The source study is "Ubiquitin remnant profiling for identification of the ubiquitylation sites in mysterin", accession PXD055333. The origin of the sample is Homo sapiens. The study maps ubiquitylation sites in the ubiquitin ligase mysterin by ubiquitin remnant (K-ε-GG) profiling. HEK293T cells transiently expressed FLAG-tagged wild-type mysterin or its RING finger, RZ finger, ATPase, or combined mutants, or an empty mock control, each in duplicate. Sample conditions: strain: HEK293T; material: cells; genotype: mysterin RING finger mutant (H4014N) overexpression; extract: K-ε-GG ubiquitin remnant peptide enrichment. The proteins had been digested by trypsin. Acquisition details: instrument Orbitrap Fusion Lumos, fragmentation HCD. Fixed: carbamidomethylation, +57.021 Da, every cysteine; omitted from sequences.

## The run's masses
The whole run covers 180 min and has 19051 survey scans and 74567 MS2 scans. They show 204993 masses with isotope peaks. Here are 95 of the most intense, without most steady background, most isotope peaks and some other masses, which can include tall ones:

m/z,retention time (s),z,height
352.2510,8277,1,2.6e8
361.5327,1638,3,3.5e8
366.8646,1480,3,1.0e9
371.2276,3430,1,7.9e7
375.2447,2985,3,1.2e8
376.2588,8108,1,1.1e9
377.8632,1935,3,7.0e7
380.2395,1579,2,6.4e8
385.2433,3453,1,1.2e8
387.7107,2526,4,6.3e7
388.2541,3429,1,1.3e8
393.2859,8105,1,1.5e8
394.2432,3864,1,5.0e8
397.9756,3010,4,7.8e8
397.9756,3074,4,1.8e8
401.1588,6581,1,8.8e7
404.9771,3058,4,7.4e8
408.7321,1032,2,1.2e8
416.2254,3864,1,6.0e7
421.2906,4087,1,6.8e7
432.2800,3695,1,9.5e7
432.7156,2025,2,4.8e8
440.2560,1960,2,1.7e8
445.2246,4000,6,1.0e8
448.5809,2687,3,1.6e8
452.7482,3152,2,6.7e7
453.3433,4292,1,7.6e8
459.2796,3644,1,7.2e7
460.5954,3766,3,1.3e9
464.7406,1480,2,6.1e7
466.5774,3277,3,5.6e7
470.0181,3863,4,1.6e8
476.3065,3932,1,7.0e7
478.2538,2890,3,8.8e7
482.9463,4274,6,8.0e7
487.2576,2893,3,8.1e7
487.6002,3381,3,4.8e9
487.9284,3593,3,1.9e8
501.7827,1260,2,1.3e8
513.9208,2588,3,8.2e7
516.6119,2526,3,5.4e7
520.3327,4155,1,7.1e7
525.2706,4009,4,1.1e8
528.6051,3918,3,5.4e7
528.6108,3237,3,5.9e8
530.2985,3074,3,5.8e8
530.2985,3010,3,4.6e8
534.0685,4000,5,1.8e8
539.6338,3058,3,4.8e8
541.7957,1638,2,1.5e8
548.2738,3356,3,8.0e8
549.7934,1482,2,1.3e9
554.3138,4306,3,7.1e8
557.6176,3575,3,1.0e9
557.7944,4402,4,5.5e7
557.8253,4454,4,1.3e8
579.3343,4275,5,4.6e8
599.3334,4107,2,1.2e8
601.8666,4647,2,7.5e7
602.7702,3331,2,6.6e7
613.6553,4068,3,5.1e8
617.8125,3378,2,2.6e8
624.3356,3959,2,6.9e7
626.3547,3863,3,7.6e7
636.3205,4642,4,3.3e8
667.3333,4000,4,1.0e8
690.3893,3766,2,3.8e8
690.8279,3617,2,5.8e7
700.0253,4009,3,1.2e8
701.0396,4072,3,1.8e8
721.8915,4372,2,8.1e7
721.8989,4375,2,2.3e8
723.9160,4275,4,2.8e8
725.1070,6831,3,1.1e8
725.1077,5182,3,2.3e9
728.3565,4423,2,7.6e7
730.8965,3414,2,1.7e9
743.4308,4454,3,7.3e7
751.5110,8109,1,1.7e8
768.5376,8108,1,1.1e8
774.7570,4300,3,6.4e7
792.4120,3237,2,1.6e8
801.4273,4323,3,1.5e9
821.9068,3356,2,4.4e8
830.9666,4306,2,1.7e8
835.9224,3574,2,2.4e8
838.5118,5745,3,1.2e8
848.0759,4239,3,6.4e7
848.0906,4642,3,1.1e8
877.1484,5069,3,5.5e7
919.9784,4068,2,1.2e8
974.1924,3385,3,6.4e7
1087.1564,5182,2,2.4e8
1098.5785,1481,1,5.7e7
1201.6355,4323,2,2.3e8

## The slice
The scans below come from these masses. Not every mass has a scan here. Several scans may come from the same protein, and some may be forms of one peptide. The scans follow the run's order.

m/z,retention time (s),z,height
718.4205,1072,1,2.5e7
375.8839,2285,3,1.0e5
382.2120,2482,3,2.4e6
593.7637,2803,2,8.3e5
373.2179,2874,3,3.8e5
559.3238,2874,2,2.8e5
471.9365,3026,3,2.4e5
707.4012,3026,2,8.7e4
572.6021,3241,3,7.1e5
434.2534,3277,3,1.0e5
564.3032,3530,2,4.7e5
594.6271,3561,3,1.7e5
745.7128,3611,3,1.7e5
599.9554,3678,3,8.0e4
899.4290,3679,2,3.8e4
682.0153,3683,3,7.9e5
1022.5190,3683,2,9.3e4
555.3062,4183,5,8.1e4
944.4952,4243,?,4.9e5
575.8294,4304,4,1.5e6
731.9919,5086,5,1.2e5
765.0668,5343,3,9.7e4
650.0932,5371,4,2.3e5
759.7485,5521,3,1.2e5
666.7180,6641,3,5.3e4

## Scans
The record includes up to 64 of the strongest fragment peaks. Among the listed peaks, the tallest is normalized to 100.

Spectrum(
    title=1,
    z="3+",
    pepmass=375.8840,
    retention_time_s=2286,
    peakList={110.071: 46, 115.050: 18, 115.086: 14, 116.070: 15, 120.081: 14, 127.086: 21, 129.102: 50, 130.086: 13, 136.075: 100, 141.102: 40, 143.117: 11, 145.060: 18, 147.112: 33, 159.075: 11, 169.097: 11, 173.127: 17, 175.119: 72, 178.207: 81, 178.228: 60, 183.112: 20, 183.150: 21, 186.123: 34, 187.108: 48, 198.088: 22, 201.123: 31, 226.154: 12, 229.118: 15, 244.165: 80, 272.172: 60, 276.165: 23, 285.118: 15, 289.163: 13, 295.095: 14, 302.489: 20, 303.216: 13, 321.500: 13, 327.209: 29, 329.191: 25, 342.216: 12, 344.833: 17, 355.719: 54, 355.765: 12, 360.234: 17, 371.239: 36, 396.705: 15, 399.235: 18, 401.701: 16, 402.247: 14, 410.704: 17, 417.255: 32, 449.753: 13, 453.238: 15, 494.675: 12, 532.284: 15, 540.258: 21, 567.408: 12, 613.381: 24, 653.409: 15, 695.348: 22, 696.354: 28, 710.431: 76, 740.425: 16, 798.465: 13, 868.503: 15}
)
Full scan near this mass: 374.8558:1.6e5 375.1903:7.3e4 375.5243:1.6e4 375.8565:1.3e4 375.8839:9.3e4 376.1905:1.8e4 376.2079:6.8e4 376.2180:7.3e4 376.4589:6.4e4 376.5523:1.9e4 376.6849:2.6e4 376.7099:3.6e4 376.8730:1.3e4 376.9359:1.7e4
Fragment ions:
175.119	y1 +R
272.172	y2 +P
371.239	y3 +V
186.123	y3++
613.381	y4 +K(gg)
710.431	y5 +P
355.719	y5++
399.235	y6++ +S
868.503	y7 +A
143.117	a2
Ranking:
#1 LGSASPK(gg)VPR (confidence 0.99)

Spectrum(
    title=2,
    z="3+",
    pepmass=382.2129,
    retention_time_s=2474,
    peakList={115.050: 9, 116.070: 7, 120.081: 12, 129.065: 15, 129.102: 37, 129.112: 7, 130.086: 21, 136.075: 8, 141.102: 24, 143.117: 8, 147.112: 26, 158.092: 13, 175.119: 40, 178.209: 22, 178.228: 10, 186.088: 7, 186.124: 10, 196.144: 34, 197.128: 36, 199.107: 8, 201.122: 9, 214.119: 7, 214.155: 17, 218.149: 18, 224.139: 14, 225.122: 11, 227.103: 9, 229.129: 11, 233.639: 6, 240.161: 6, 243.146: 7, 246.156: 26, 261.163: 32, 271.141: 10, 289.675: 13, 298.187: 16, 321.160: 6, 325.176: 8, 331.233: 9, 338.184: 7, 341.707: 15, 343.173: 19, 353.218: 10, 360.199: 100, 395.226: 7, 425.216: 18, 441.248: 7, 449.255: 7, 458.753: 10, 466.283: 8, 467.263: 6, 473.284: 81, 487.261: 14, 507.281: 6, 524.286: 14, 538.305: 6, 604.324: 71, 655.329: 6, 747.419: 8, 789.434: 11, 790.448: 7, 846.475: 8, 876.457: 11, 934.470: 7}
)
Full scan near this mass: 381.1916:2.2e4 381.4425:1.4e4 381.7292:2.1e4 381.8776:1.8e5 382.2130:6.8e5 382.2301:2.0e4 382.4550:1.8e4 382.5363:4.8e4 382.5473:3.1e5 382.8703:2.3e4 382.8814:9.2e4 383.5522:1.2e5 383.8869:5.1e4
Fragment ions:
175.119	y1 +R
246.156	y2 +A
360.199	y3 +N
473.284	y4 +L
604.324	y5 +M
158.092	y1-NH3
229.129	y2-NH3
343.173	y3-NH3
224.139	b2-H2O
225.122	b2-NH3
524.286	b4-NH3
655.329	b5-NH3
214.155	a2
186.088	NA internal
Ranking:
#1 QIGK(gg)MLNAR (confidence 0.99)

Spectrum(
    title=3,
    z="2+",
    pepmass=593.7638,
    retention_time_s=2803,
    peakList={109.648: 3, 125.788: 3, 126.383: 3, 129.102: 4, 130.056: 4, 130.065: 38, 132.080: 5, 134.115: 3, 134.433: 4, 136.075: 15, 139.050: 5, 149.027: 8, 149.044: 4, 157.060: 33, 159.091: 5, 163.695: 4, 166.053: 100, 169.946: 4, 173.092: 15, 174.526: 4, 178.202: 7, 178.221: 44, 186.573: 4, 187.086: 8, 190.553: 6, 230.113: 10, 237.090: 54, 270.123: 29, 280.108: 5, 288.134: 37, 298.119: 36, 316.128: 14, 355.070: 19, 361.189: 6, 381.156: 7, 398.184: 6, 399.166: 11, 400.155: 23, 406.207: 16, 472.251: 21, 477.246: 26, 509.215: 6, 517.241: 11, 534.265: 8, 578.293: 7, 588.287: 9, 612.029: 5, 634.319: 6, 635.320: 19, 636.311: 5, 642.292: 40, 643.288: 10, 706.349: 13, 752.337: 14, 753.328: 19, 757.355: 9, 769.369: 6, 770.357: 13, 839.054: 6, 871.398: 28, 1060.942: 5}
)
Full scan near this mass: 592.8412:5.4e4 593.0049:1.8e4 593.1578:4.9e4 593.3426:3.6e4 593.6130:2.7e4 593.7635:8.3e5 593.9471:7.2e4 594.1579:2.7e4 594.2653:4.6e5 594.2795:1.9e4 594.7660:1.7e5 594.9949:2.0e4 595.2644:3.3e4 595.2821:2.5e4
Fragment ions:
166.053	y1 +M(ox)
237.090	y2 +A
400.155	y3 +Y
642.292	y4 +K(gg)
770.357	y5 +Q
871.398	y6 +T
316.128	b2 +EW
173.092	y2-CH4SO
578.293	y4-CH4SO
706.349	y5-CH4SO
753.328	y5-NH3
298.119	b2-H2O
399.166	b3-H2O
769.369	b5-H2O
288.134	a2
230.113	TQ internal
406.207	K(gg)Y internal
472.251	TQK(gg) internal
477.246	K(gg)YA internal
534.265	QK(gg)Y internal
635.320	TQK(gg)Y internal
136.075	imm(Y)
159.091	imm(W)
Ranking:
#1 EWTQK(gg)YAM(ox) (confidence 0.99)

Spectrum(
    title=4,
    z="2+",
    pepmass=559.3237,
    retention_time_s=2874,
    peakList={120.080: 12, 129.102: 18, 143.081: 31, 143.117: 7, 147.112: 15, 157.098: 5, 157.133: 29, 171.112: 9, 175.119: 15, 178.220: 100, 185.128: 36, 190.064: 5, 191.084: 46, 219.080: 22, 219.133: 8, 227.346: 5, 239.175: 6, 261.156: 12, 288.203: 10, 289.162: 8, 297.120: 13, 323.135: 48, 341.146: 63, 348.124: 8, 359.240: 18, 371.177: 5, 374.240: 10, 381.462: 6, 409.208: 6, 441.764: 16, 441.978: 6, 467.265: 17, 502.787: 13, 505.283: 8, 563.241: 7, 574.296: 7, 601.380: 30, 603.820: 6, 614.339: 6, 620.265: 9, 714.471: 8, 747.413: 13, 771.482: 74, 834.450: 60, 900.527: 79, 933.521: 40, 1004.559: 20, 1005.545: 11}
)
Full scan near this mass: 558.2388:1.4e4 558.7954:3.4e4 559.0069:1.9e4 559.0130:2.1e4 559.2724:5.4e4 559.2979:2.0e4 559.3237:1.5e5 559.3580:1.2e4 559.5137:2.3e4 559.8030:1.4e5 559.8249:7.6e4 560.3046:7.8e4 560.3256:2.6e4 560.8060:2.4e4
Fragment ions:
147.112	y1 +K
261.156	y2 +N
374.240	y3 +L
505.283	y4 +M
747.413	y5 +K(gg)
834.450	y6 +S
933.521	y7 +V
467.265	y7++
1004.559	y8 +A
502.787	y8++
185.128	b2 +LA
129.102	y1-H2O
157.133	a2
Ranking:
#1 LAVSK(gg)MLNK (confidence 0.99)

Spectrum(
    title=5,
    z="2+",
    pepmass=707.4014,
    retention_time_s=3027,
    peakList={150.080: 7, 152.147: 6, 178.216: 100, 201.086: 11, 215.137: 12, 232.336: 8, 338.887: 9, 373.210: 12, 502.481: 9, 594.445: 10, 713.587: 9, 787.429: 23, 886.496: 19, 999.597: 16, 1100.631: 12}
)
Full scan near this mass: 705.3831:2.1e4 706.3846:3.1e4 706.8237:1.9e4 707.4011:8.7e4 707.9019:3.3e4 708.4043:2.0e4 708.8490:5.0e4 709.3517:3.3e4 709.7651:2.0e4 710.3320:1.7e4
Fragment ions:
373.210	y3 +PEK
787.429	y6 +ATK(gg)
886.496	y7 +V
999.597	y8 +L
1100.631	y9 +T
201.086	b2 +AE
Ranking:
#1 AEITLVATK(gg)PEK (confidence 0.98)

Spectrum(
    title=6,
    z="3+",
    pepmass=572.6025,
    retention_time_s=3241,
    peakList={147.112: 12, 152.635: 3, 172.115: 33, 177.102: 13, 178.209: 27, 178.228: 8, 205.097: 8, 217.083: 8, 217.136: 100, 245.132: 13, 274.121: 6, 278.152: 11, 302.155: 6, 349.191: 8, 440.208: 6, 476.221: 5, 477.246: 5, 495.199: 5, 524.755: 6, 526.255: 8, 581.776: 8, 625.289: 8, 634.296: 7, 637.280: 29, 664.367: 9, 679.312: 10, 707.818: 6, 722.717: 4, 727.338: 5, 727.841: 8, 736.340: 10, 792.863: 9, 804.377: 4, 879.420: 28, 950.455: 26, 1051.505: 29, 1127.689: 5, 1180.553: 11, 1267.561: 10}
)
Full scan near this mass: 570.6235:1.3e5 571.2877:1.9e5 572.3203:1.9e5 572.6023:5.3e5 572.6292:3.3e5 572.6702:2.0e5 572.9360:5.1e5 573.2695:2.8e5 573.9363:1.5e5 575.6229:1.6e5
Fragment ions:
147.112	y1 +K
278.152	y2 +M
349.191	y3 +A
477.246	y4 +Q
637.280	y5 +C
879.420	y6 +K(gg)
440.208	y6++
950.455	y7 +A
1051.505	y8 +T
526.255	y8++
1180.553	y9 +E
1267.561	y10 +S
634.296	y10++
707.818	y11++ +F
736.340	y12++ +G
792.863	y13++ +I
245.132	b2 +MI
302.155	b3 +G
581.776	y9-H2O++
625.289	y10-H2O++
727.338	y12-H2O++
217.136	a2
177.102	GF-CO internal
205.097	GF internal
217.083	SE internal
727.841	y12-H2O++ iso1
Ranking:
#1 MIGFSETAK(gg)CQAMK (confidence 0.99)

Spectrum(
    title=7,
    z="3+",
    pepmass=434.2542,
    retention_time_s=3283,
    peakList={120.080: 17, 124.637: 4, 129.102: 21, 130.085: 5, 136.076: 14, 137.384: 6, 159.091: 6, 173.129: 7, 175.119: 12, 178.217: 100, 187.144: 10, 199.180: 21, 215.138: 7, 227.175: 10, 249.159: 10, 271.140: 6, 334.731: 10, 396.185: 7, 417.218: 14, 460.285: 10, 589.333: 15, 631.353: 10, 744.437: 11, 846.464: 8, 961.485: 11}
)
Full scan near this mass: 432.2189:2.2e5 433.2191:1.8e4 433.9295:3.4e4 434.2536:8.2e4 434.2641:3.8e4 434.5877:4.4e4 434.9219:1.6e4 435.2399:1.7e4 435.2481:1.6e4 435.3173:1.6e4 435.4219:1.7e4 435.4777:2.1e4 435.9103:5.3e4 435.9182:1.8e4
Fragment ions:
460.285	y3 +K(gg)AK
589.333	y4 +E
846.464	y7 +SGL
961.485	y8 +D
227.175	b2 +IL
129.102	y1-H2O
130.085	y1-NH3
199.180	a2
Ranking:
#1 ILLDSGLEK(gg)AK (confidence 0.98)

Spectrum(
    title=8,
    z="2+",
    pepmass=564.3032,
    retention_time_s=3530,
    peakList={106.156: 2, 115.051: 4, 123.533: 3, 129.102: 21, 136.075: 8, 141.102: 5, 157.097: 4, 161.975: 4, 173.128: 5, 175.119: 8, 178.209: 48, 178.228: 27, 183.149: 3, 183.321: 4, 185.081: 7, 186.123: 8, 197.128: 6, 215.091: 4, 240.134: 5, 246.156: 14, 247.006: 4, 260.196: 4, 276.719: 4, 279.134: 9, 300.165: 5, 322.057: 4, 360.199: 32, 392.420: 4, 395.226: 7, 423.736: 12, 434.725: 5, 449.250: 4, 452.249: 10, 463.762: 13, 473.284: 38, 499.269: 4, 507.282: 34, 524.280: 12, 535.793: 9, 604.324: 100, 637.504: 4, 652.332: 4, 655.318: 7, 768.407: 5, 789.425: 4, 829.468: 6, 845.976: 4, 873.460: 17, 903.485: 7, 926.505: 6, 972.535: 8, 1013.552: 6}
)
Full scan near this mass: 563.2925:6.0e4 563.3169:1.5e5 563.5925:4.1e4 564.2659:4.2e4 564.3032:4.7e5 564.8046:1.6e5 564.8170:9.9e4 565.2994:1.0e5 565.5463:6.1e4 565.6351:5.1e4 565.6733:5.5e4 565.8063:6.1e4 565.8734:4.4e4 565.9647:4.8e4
Compared with scan 2, this peptide measures about 17.03 Da lighter. The peaks in common include that scan's y1, y2, y3, y4 and y5.
Fragment ions:
175.119	y1 +R
246.156	y2 +A
360.199	y3 +N
473.284	y4 +L
604.324	y5 +M
423.736	y6++ +K(gg)
903.485	y7 +G
452.249	y7++
524.280	b4
655.318	b5 +M
768.407	b6 +L
197.128	a2
300.165	GK(gg) internal
Ranking:
#1 (pyro)-QIGK(gg)MLNAR (confidence 0.99)

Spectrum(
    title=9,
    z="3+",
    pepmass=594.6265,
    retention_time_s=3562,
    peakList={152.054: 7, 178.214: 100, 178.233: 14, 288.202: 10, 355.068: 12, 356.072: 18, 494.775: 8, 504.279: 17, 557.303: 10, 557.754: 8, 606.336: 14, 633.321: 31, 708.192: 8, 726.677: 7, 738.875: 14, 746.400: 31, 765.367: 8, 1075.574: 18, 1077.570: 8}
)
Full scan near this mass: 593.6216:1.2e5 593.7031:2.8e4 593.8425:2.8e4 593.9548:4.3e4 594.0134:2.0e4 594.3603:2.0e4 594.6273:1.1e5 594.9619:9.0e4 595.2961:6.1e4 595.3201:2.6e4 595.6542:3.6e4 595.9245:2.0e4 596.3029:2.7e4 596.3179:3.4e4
Fragment ions:
288.202	y2 +LR
504.279	y4 +SE
633.321	y5 +E
746.400	y6 +L
494.775	y7++ +K(gg)
1075.574	y8 +S
738.875	y11-H2O++
Ranking:
#1 GTEQYQSK(gg)LESELR (confidence 0.90)

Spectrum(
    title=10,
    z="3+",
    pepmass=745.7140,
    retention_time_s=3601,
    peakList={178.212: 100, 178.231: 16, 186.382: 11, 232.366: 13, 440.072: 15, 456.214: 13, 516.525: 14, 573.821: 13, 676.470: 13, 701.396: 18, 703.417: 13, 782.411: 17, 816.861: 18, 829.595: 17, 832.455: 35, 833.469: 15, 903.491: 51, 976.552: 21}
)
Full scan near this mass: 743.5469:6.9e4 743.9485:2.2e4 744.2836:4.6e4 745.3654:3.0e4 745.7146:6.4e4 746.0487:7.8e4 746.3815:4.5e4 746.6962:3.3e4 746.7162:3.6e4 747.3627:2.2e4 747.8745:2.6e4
Fragment ions:
703.417	y6
832.455	y7 +E
903.491	y8 +A
Ranking:
#1 ASTKVEVDMEK(gg)AESLQVTR (confidence 0.45)
#2 ASTK(gg)VEVDMEKAESLQVTR (confidence 0.10)

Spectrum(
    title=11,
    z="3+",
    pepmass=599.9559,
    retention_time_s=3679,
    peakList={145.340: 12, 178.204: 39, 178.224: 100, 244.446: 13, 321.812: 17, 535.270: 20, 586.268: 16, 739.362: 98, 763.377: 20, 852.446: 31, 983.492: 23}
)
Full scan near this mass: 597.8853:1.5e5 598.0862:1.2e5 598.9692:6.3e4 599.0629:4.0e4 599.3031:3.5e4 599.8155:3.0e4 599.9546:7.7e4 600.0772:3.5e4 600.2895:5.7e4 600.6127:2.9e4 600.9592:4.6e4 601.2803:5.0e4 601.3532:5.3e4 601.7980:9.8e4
Fragment ions:
535.270	y5
739.362	y7 +GF
852.446	y8 +I
983.492	y9 +M
586.268	PDK(gg)M internal
Ranking:
#1 ICSPDK(gg)MIGFSETAK (confidence 0.90)

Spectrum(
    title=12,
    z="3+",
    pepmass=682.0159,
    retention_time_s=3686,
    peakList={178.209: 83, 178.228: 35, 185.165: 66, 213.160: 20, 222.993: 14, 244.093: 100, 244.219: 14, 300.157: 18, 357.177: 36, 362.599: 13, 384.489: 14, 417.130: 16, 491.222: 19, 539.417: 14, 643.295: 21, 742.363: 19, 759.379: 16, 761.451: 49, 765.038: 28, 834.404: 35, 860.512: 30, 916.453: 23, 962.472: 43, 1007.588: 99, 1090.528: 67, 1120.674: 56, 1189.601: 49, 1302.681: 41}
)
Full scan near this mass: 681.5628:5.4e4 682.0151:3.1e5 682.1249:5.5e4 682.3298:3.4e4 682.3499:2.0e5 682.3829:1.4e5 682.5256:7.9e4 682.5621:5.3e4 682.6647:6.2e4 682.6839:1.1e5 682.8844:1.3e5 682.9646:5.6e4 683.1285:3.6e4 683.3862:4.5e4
Fragment ions:
491.222	y4
834.404	y6 +TK(gg)
962.472	y7 +Q
1090.528	y8 +Q
1189.601	y9 +V
1302.681	y10 +L
916.453	y15++
213.160	b2 +VL
742.363	b7
185.165	a2
300.157	GEL internal
Ranking:
#1 VLDDGELLVQQTK(gg)NSDR (confidence 0.90)

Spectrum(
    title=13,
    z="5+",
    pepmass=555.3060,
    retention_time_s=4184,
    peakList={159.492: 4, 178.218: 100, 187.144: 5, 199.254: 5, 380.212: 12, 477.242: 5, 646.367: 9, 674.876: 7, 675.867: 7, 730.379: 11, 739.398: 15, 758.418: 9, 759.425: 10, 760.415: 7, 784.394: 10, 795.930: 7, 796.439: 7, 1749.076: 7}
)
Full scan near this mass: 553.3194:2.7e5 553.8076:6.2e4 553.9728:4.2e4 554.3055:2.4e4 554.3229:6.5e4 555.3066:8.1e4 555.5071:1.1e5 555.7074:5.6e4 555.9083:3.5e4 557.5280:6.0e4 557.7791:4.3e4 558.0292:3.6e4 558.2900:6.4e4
Fragment ions:
646.367	y12++
674.876	y13++ +G
739.398	y14++ +E
795.930	y15++ +L
784.394	b7
730.379	y14-H2O++
477.242	b9-NH3++
796.439	y15++ iso1
Ranking:
#1 NSDRTPLVSVLLEGPPHSGK(gg)TALAAK (confidence 0.50)
#2 NSDRTPLVSVLLEGPPHSGKTALAAK(gg) (confidence 0.10)

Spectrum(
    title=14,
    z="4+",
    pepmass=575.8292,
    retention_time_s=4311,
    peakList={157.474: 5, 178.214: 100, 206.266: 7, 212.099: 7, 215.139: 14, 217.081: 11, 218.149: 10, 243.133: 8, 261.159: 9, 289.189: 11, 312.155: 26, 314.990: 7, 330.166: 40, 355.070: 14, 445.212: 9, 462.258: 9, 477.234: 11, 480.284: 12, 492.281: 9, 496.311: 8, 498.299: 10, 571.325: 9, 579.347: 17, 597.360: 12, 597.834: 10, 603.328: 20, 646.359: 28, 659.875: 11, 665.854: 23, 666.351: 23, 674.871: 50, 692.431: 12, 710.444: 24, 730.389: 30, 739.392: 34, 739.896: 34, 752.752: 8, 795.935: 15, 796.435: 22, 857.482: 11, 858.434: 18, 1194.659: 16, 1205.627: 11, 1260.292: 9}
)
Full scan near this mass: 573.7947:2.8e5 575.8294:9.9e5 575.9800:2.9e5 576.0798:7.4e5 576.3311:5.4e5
Fragment ions:
218.149	y2 +AK
289.189	y3 +A
1194.659	y11
597.834	y11++
646.359	y12++ +P
674.871	y13++ +G
739.392	y14++ +E
795.935	y15++ +L
498.299	b5
597.360	b6 +V
710.444	b7 +L
666.351	y13-NH3++
730.389	y14-H2O++
480.284	b5-H2O
579.347	b6-H2O
692.431	b7-H2O
571.325	precursor-H2O++++
215.139	LE-CO internal
243.133	LE internal
496.311	PLVSV internal
739.896	y14++ iso1
796.435	y15++ iso1
Ranking:
#1 TPLVSVLLEGPPHSGK(gg)TALAAK (confidence 0.85)

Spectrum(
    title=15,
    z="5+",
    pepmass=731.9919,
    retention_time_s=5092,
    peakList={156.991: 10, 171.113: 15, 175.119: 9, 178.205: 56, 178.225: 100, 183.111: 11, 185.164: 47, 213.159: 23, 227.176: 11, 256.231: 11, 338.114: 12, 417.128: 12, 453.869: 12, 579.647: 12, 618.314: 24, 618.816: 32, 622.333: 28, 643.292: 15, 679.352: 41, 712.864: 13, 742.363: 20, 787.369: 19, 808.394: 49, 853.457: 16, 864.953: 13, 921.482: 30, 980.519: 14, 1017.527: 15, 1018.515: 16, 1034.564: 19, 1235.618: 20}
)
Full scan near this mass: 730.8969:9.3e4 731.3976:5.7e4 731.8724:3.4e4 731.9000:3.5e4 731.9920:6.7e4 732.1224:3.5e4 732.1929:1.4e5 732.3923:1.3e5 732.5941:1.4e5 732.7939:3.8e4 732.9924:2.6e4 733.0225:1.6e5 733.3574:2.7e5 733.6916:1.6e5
Fragment ions:
622.333	y6
679.352	y7 +G
808.394	y8 +E
921.482	y9 +L
1034.564	y10 +L
213.159	b2 +VL
742.363	b7
1017.527	y10-NH3
185.164	a2
417.128	DDGE internal
Ranking:
#1 VLDDGELLVQQTK(gg)NSDRTPLVSVLLEGPPHSGK (confidence 0.60)

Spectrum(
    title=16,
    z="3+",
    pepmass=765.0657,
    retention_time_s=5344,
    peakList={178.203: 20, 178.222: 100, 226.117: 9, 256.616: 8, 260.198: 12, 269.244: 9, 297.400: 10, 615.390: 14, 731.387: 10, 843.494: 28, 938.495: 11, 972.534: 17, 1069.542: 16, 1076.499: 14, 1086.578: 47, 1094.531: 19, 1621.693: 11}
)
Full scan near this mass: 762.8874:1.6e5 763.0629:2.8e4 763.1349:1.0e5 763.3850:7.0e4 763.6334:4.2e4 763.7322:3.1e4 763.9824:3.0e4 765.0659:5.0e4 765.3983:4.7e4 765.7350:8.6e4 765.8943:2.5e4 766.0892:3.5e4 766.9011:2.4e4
Fragment ions:
260.198	y2 +IK
615.390	y5 +NQL
843.494	y7 +DL
972.534	y8 +E
1086.578	y9 +N
1094.531	b9
1069.542	y9-NH3
1076.499	b9-H2O
Ranking:
#1 GK(gg)FLQGDSFLNEDLNQLIK (confidence 0.90)

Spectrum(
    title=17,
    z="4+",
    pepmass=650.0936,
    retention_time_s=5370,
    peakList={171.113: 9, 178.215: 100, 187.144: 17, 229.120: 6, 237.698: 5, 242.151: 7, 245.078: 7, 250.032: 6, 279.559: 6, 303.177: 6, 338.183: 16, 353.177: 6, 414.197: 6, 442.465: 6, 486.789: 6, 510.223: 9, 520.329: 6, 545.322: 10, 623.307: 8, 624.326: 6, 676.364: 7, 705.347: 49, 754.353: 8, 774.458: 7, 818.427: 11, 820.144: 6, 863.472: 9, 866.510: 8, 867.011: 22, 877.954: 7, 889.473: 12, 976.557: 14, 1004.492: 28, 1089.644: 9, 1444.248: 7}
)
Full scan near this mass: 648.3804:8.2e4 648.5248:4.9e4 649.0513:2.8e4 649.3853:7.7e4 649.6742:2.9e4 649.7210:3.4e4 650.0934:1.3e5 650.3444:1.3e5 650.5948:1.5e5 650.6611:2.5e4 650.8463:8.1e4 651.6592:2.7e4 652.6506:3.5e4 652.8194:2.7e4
Fragment ions:
303.177	y2 +QR
545.322	y3 +K(gg)
705.347	y4 +C
353.177	y4++
818.427	y5 +I
889.473	y6 +A
1004.492	y7 +D
171.113	b2 +LG
242.151	b3 +A
863.472	b9
976.557	b10 +I
1089.644	b11 +I
676.364	b13++ +FD
338.183	b4-H2O
229.120	ID internal
245.078	DE internal
Ranking:
#1 LGANSGLHIIIFDEIDAICK(gg)QR (confidence 0.99)

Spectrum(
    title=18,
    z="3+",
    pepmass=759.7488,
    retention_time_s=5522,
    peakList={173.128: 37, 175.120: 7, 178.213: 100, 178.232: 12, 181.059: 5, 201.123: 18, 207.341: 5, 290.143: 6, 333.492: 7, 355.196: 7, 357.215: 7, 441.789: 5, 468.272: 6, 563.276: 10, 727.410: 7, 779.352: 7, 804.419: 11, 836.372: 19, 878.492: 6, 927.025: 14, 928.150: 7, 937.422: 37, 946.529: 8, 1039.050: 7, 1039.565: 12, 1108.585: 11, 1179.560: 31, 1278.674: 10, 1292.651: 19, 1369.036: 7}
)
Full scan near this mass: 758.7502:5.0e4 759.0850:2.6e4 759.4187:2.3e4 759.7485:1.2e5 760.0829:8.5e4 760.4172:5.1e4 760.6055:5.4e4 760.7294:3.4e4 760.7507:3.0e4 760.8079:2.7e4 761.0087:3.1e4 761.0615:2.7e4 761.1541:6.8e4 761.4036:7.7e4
Fragment ions:
175.120	y1 +R
290.143	y2 +D
563.276	y5 +SSV
779.352	y7 +SE
836.372	y8 +G
937.422	y9 +T
1179.560	y10 +K(gg)
1292.651	y11 +L
804.419	y14++ +TTL
1039.050	y19++
201.123	b2 +SI
355.196	b4-H2O
173.128	a2
357.215	ATLA internal
Ranking:
#1 SIATLAITTLLK(gg)TGSESSVDR (confidence 0.99)

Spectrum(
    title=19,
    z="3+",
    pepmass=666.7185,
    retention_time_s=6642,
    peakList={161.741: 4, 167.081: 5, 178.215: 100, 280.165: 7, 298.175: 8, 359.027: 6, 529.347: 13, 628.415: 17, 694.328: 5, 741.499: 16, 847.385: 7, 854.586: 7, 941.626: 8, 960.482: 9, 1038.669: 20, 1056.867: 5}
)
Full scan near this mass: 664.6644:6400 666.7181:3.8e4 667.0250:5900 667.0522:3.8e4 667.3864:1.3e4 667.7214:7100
Fragment ions:
529.347	y4
628.415	y5 +V
741.499	y6 +L
854.586	y7 +I
1038.669	y9 +PS
960.482	b9
280.165	LPS-H2O internal
298.175	LPS internal
Ranking:
#1 FGAQNESLLPSILVLLQR (confidence 0.90)

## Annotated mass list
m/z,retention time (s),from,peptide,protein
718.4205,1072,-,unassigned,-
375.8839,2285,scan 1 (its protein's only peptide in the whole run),LGSASPK(gg)VPR,SIPA1 (rests on one peptide)
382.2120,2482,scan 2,QIGK(gg)MLNAR,NSF
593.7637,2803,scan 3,EWTQK(gg)YAM(ox),UBE2D3 (or a close relative)
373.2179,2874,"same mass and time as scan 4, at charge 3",LAVSK(gg)MLNK,COPG2
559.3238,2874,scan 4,LAVSK(gg)MLNK,COPG2
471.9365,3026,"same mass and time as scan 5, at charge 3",AEITLVATK(gg)PEK,COPG2
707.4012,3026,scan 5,AEITLVATK(gg)PEK,COPG2
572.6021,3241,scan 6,MIGFSETAK(gg)CQAMK,NSF
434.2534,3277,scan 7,ILLDSGLEK(gg)AK,KIF14
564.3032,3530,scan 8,(pyro)-QIGK(gg)MLNAR,NSF
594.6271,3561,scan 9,GTEQYQSK(gg)LESELR,PRIM2
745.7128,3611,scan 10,ASTKVEVDMEK(gg)AESLQVTR (only a guess),"NSF, if the peptide is right"
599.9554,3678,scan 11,ICSPDK(gg)MIGFSETAK,NSF
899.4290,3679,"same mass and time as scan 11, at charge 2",ICSPDK(gg)MIGFSETAK,NSF
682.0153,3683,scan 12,VLDDGELLVQQTK(gg)NSDR,NSF
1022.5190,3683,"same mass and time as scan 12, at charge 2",VLDDGELLVQQTK(gg)NSDR,NSF
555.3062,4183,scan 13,NSDRTPLVSVLLEGPPHSGK(gg)TALAAK (only a guess),"NSF, if the peptide is right"
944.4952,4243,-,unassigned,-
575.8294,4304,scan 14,TPLVSVLLEGPPHSGK(gg)TALAAK,NSF
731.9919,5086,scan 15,VLDDGELLVQQTK(gg)NSDRTPLVSVLLEGPPHSGK (uncertain),"NSF, if the peptide is right"
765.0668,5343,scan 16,GK(gg)FLQGDSFLNEDLNQLIK,NOC3L
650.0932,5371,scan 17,LGANSGLHIIIFDEIDAICK(gg)QR,NSF
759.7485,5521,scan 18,SIATLAITTLLK(gg)TGSESSVDR,COPG2
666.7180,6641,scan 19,FGAQNESLLPSILVLLQR,COPG2

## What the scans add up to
- Scans 2, 6, 8, 11, 12, 14 and 17: 6 peptides of Vesicle-fusing ATPase (NSF, P46459). These scans cover residues 272-280, 316-337, 517-555 and 567-586 of its 744 residues. Scans 10, 13 and 15 may belong here too.
- Scans 4, 5, 18 and 19: 4 peptides of Coatomer subunit gamma-2 (COPG2, Q9UBF2). These scans cover residues 209-217, 339-359, 498-515 and 591-602 of its 871 residues.